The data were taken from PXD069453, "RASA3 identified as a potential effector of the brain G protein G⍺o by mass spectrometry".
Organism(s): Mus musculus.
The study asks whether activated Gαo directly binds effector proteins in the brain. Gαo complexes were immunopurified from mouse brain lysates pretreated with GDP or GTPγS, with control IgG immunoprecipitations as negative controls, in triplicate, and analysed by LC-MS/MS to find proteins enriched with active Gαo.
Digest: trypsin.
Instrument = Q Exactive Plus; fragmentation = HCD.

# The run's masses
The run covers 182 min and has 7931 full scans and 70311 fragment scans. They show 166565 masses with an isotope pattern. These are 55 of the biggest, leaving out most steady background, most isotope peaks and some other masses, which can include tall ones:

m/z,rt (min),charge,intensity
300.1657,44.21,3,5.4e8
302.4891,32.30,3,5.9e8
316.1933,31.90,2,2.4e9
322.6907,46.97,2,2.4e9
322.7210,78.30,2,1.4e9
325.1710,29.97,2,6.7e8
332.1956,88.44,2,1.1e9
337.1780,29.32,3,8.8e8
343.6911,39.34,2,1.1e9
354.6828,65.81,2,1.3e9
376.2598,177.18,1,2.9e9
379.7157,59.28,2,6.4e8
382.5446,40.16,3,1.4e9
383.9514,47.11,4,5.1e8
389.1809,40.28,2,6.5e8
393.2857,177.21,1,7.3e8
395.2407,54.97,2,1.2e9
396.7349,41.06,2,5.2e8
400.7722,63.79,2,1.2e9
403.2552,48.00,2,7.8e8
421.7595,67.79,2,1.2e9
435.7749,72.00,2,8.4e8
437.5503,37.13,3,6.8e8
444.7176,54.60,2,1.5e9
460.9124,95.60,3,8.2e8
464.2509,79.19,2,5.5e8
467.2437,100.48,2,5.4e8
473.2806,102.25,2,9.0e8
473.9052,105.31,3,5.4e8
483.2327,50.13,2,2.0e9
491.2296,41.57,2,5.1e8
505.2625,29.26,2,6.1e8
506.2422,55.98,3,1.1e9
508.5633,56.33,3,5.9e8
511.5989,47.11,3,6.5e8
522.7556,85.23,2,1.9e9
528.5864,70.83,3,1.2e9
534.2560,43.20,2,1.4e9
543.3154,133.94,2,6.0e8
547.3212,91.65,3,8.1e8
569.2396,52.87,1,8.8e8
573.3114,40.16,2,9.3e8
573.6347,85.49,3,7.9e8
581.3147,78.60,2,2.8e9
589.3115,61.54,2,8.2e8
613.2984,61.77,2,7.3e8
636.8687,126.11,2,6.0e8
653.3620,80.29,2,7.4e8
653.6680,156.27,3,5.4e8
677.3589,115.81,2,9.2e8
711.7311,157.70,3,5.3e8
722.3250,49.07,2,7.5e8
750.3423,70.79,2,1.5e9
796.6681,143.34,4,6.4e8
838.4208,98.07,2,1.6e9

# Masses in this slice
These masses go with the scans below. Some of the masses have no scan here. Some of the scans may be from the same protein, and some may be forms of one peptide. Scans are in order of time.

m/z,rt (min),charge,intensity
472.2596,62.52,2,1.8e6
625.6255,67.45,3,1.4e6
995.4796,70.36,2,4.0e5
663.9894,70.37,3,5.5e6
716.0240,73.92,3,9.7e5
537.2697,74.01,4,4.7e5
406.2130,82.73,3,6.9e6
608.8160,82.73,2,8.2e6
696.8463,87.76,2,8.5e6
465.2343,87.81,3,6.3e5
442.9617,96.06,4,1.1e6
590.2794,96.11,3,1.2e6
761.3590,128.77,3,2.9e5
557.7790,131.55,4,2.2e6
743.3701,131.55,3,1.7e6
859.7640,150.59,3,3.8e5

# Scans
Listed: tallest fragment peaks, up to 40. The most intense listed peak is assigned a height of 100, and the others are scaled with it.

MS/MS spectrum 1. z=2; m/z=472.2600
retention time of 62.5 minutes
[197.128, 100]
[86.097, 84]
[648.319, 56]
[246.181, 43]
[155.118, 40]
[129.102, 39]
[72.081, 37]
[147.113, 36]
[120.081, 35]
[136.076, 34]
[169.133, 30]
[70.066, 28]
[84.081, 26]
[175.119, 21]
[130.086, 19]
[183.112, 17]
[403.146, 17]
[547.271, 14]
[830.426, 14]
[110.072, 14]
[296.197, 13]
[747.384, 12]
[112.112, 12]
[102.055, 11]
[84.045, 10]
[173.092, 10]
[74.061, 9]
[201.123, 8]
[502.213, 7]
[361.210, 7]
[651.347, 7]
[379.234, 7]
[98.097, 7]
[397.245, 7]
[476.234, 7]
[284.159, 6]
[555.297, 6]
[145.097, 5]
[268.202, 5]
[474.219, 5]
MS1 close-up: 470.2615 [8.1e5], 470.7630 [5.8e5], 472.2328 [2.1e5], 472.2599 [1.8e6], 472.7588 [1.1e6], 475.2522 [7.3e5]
Assignments:
147.11 → y1
246.18 → y2
361.21 → y3
476.23 → y4
547.27 → y5
648.32 → y6
747.38 → y7
197.13 → b2
296.20 → b3
397.25 → b4
129.10 → y1-H2O
130.09 → y1-NH3
379.23 → b4-H2O
112.11 → a1
169.13 → a2
268.20 → a3
145.10 → int TA-CO
173.09 → int TA
183.11 → int VT-H2O
201.12 → int VT
403.15 → int TADD
72.08 → V immonium
74.06 → T immonium
84.08 → K-NH3 immonium
86.10 → L/I immonium
Interpretation: (+26)-LGVTADDVK
Confidence: 0.65
Other candidates: other, probability 0.35
Protein: Malate dehydrogenase, cytoplasmic (Mdh1, P14152), if the peptide is right

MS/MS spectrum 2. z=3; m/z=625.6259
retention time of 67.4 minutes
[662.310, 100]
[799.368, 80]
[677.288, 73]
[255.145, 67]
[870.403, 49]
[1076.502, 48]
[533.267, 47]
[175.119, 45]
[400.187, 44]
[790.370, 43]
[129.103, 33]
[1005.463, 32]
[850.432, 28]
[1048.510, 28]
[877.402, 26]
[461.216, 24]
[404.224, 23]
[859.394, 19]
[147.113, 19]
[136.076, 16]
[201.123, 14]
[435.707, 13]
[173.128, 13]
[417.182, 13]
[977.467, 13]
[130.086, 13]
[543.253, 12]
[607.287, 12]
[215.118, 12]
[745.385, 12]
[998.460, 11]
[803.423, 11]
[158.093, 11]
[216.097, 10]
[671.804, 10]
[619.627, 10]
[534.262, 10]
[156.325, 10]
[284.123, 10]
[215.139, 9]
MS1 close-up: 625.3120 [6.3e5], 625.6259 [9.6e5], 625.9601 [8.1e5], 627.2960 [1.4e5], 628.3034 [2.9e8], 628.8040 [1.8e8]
Assignments:
175.12 → y1
404.22 → y3
533.27 → y4
662.31 → y5
799.37 → y6
400.19 → y6^2
870.40 → y7
435.71 → y7^2
998.46 → y8
543.25 → y9^2
461.22 → b3
677.29 → b5
790.37 → b6
877.40 → b7
1005.46 → b8
1076.50 → b9
607.29 → b10^2
671.80 → b11^2
158.09 → y1-NH3
859.39 → b7-H2O
977.47 → a8
1048.51 → a9
619.63 → prec-H2O^3
173.13 → int LS-CO
201.12 → int LS
216.10 → int SQ
Interpretation: (ac)-RFDSELSQAHEETQR
Confidence: 0.70
Other candidates: other, probability 0.30
Protein: Unconventional myosin-XVIIIa (Myo18a, Q9JMH9), if the peptide is right

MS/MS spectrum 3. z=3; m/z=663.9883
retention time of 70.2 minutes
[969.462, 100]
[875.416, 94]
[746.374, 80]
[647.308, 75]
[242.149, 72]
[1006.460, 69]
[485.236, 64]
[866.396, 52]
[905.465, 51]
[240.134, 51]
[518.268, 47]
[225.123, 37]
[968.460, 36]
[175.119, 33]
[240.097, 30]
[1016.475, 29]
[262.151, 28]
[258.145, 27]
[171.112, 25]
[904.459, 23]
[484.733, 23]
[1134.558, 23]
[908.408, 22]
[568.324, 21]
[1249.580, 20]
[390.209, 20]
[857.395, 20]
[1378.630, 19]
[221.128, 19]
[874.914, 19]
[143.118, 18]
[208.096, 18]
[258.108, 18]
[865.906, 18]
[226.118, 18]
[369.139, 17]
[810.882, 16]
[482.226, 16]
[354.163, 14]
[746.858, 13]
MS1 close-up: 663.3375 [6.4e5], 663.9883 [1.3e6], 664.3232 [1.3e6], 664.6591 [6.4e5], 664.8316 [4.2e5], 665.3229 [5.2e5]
Assignments:
175.12 → y1
262.15 → y2
390.21 → y3
518.27 → y4
647.31 → y5
746.37 → y6
875.42 → y7
1006.46 → y8
1134.56 → y9
1249.58 → y10
1378.63 → y11
810.88 → y13^2
874.91 → y14^2
242.15 → b2
865.91 → y14-H2O^2
866.40 → y14-NH3^2
225.12 → b2-NH3
482.23 → b4-NH3
240.10 → int QE-H2O
258.11 → int QE
485.24 → int VEQQ
Interpretation: LQQELEDKMEVEQQSR
Confidence: 0.99
Other candidates: nothing close
Protein: Unconventional myosin-XVIIIa (Myo18a, Q9JMH9)

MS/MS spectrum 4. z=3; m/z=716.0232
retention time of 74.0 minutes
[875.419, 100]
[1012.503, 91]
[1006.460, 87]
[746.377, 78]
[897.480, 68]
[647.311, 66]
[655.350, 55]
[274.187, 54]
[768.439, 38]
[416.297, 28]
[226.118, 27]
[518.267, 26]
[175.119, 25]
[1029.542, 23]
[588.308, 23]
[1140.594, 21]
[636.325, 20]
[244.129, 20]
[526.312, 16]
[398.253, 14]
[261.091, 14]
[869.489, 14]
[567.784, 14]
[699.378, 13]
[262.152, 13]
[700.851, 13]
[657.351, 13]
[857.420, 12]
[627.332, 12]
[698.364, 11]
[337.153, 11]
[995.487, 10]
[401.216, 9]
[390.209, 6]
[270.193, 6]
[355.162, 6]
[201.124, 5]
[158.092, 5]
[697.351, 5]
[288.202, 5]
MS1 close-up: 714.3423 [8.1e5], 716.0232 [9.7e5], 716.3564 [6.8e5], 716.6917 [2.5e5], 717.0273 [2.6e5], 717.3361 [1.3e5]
Against scan 3, this peptide measures about 156.10 Da heavier. Shared peaks include that scan's y1, y2, y3, y4, y5, y6, y7 and y8. Shifted by that mass: that scan's b2 to 398.25 (b3 here).
Assignments:
175.12 → y1
262.15 → y2
390.21 → y3
518.27 → y4
647.31 → y5
746.38 → y6
875.42 → y7
1006.46 → y8
567.78 → y9^2
995.49 → y16^2
270.19 → b2
398.25 → b3
526.31 → b4
655.35 → b5
768.44 → b6
897.48 → b7
1012.50 → b8
1140.59 → b9
636.33 → b10^2
700.85 → b11^2
158.09 → y1-NH3
857.42 → y7-H2O
869.49 → a7
244.13 → int DK
261.09 → int ME
Interpretation: RLQQELEDKMEVEQQSR
Confidence: 0.99
Other candidates: nothing close
Protein: Unconventional myosin-XVIIIa (Myo18a, Q9JMH9)

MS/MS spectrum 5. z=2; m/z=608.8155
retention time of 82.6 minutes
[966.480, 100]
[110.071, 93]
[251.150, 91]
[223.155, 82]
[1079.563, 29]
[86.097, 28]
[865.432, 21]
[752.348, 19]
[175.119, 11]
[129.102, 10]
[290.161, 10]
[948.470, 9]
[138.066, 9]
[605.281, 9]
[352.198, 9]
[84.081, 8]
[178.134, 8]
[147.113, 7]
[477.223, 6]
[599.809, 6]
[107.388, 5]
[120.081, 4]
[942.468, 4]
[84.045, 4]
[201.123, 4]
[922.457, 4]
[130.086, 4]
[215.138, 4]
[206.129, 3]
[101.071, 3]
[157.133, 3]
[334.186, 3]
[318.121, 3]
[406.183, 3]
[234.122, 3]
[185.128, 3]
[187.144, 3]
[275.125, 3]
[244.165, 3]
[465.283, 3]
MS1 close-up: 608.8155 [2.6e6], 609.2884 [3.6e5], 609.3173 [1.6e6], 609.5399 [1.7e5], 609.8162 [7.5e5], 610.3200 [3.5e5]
Assignments:
175.12 → y1
406.18 → y3
477.22 → y4
605.28 → y5
752.35 → y6
865.43 → y7
966.48 → y8
1079.56 → y9
251.15 → b2
352.20 → b3
465.28 → b4
318.12 → y2-NH3
948.47 → y8-H2O
334.19 → b3-H2O
223.16 → a2
599.81 → prec-H2O^2
187.14 → int LT-CO
215.14 → int LT
84.05 → Q-NH3 immonium
86.10 → L/I immonium
101.07 → Q immonium
110.07 → H immonium
120.08 → F immonium
Interpretation: HLTLFQAAC(cam)R
Confidence: 0.99
Other candidates: nothing close
Protein: Unconventional myosin-XVIIIa (Myo18a, Q9JMH9)

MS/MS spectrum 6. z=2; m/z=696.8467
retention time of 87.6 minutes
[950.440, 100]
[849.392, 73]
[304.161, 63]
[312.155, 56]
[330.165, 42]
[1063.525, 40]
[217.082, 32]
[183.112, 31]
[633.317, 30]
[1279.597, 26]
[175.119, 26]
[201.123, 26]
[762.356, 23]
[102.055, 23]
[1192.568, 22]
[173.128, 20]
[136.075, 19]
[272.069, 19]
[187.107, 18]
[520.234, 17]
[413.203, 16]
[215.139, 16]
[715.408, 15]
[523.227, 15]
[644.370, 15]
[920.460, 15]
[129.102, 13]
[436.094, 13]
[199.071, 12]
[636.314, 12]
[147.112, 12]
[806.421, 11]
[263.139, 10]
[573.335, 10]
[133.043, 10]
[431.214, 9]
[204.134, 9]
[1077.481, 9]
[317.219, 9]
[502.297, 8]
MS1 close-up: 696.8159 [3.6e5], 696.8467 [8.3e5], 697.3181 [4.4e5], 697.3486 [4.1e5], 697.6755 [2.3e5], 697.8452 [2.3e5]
Assignments:
175.12 → y1
304.16 → y2
520.23 → y4
633.32 → y5
762.36 → y6
849.39 → y7
950.44 → y8
1063.53 → y9
1192.57 → y10
1279.60 → y11
201.12 → b2
330.17 → b3
183.11 → b2-H2O
312.16 → b3-H2O
173.13 → a2
199.07 → int SE-H2O
215.14 → int LT
217.08 → int SE
431.21 → int SELT
102.06 → E immonium
Interpretation: ISELTSELTDER
Confidence: 0.99
Other candidates: nothing close
Protein: Unconventional myosin-XVIIIa (Myo18a, Q9JMH9)

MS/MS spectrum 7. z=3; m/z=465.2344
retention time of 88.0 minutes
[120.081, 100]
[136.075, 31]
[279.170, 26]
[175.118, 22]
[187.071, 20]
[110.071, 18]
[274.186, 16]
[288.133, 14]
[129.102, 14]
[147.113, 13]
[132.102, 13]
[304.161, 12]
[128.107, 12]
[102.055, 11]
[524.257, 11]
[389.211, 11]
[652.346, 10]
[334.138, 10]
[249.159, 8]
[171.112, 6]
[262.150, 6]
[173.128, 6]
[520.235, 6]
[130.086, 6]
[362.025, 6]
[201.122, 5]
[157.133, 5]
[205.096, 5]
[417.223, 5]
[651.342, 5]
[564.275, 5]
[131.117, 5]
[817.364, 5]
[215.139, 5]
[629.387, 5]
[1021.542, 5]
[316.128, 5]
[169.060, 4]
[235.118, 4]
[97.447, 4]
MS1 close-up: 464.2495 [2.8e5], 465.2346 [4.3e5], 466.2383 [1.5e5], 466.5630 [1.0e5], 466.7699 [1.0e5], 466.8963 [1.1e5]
Assignments:
175.12 → y1
304.16 → y2
520.24 → y4
201.12 → b2
173.13 → a2
102.06 → E immonium
Interpretation: ISELTSELTDER at M+1
Confidence: 0.75
Other candidates: other, probability 0.25
Protein: Unconventional myosin-XVIIIa (Myo18a, Q9JMH9), if the peptide is right

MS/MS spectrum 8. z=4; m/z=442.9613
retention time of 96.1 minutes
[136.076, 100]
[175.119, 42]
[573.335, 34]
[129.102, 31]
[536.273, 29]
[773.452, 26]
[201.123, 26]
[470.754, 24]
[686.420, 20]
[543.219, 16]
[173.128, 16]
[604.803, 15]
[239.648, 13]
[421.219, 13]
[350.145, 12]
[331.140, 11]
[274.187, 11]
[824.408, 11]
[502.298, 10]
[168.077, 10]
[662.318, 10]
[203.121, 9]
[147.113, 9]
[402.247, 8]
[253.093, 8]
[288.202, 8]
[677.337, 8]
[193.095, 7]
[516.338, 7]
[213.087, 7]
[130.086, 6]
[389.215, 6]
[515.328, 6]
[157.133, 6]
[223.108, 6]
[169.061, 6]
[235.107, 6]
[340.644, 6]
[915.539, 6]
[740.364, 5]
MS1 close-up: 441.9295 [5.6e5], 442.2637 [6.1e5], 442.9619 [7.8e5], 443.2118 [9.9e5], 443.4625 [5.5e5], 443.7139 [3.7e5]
Assignments:
175.12 → y1
239.65 → y3^2
421.22 → y6^2
470.75 → y7^2
536.27 → y8^2
604.80 → y9^2
662.32 → y10^2
677.34 → y5-NH3
824.41 → y6-NH3
168.08 → b2-H2O
169.06 → b2-NH3
331.14 → b3-H2O
543.22 → b5-H2O
340.64 → b6-H2O^2
213.09 → int PD
235.11 → int FS
253.09 → int DH
350.15 → int PDH
136.08 → Y immonium
Interpretation: QGYPDHMVFSEFRR
Confidence: 0.99
Other candidates: nothing close
Protein: Unconventional myosin-XVIIIa (Myo18a, Q9JMH9)

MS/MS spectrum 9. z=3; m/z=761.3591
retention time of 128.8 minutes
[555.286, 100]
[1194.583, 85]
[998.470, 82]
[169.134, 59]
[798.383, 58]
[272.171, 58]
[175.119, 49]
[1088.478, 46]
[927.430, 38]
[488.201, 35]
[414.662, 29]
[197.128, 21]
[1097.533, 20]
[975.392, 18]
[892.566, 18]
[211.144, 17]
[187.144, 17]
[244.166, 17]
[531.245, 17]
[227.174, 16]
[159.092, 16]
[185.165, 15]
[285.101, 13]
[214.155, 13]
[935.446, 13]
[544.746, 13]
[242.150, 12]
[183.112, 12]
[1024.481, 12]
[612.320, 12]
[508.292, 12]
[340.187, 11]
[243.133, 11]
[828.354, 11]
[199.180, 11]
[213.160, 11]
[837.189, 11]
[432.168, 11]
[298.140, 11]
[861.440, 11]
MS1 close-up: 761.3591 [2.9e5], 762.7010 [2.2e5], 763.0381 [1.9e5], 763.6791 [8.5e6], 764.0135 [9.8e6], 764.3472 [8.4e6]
Assignments:
175.12 → y1
272.17 → y2
555.29 → y5
798.38 → y7
927.43 → y8
998.47 → y9
1097.53 → y10
1194.58 → y11
285.10 → b2
432.17 → b3
414.66 → b6^2
975.39 → b7
488.20 → b7^2
1088.48 → b8
544.75 → b8^2
1024.48 → b8-CH4SO
169.13 → int PV-CO
197.13 → int PV
211.14 → int LP
159.09 → W immonium
Interpretation: M(ox)HFVHC(cam)FLPVAEGWPGEPR
Confidence: 0.99
Other candidates: nothing close
Protein: Unconventional myosin-XVIIIa (Myo18a, Q9JMH9)

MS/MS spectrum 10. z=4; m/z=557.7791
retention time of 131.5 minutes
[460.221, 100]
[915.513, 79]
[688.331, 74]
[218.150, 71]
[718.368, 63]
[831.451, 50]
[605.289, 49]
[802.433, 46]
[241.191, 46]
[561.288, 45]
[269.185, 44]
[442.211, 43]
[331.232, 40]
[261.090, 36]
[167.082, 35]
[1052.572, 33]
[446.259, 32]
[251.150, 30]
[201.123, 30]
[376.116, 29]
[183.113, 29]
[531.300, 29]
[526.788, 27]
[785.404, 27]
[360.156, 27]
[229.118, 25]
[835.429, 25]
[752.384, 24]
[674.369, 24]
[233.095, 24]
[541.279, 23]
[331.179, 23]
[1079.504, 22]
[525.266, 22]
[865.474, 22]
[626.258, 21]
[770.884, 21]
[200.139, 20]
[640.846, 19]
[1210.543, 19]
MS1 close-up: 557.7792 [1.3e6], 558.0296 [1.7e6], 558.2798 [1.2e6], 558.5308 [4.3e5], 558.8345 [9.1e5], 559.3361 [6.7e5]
Assignments:
218.15 → y2
331.23 → y3
446.26 → y4
561.29 → y5
674.37 → y6
802.43 → y7
915.51 → y8
1052.57 → y9
526.79 → y9^2
640.85 → y11^2
770.88 → y13^2
200.14 → b2
331.18 → b3
460.22 → b4
688.33 → b6
201.12 → y2-NH3
785.40 → y7-NH3
183.11 → b2-NH3
442.21 → b4-H2O
541.28 → b5-H2O
229.12 → int EV
233.10 → int ME-CO
251.15 → int LH
261.09 → int ME
360.16 → int MEV
376.12 → int MED
Interpretation: KAMEVEMEDLHLQIDDIAK
Confidence: 0.99
Other candidates: nothing close
Protein: Unconventional myosin-XVIIIa (Myo18a, Q9JMH9)

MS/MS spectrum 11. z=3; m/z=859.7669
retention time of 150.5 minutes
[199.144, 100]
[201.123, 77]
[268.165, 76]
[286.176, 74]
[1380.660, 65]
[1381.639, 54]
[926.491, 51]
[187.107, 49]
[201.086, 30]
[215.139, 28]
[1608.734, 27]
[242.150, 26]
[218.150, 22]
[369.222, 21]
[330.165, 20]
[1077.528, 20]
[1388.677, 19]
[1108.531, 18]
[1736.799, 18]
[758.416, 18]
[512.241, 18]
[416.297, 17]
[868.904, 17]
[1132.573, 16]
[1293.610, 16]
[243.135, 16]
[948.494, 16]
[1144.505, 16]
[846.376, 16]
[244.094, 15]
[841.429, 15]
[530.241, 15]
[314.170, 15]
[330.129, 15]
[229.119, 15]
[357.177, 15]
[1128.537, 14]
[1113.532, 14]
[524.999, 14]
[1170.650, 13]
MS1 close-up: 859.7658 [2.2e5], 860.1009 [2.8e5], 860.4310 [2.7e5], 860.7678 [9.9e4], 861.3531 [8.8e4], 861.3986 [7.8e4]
Assignments:
218.15 → y2
948.49 → y9
1077.53 → y10
1293.61 → y12
1380.66 → y13
1608.73 → y15
1736.80 → y16
868.90 → y16^2
199.14 → b2
286.18 → b3
201.12 → y2-NH3
268.17 → b3-H2O
187.11 → int VS
201.09 → int EA
215.14 → int LE-CO
229.12 → int DI
242.15 → int LQ
243.14 → int LE
244.09 → int QD
314.17 → int LEA
330.13 → int EAE
330.17 → int SLE
357.18 → int LQD
Interpretation: VVSLEAELQDISSQ(deam)ESKDEASLAK
Confidence: 0.85
Other candidates: other, probability 0.15
Protein: Unconventional myosin-XVIIIa (Myo18a, Q9JMH9)

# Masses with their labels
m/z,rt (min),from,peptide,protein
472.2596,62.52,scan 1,(+26)-LGVTADDVK (uncertain),"Mdh1, if the peptide is right"
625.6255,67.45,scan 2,(ac)-RFDSELSQAHEETQR (uncertain),"Myo18a, if the peptide is right"
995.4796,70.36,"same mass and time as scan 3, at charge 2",LQQELEDKMEVEQQSR,Myo18a
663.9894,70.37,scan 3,LQQELEDKMEVEQQSR,Myo18a
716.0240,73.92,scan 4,RLQQELEDKMEVEQQSR,Myo18a
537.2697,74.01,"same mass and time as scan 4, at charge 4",RLQQELEDKMEVEQQSR,Myo18a
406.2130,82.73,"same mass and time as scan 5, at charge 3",HLTLFQAAC(cam)R,Myo18a
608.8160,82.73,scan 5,HLTLFQAAC(cam)R,Myo18a
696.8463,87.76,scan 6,ISELTSELTDER,Myo18a
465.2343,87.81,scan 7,ISELTSELTDER at M+1 (uncertain),"Myo18a, if the peptide is right"
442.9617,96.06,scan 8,QGYPDHMVFSEFRR,Myo18a
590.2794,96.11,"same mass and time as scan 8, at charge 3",QGYPDHMVFSEFRR,Myo18a
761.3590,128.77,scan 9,M(ox)HFVHC(cam)FLPVAEGWPGEPR,Myo18a
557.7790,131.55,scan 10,KAMEVEMEDLHLQIDDIAK,Myo18a
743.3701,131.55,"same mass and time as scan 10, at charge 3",KAMEVEMEDLHLQIDDIAK,Myo18a
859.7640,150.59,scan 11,VVSLEAELQDISSQ(deam)ESKDEASLAK,Myo18a

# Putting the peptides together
- Scans 3, 4, 5, 6, 8, 9, 10 and 11: 8 peptides of Unconventional myosin-XVIIIa (Myo18a, Q9JMH9). These scans cover residues 1037-1055, 1106-1119, 1187-1196, 1287-1298, 1384-1400, 1512-1535 and 1703-1721 of its 2050 residues. Scans 2 and 7 may belong here too.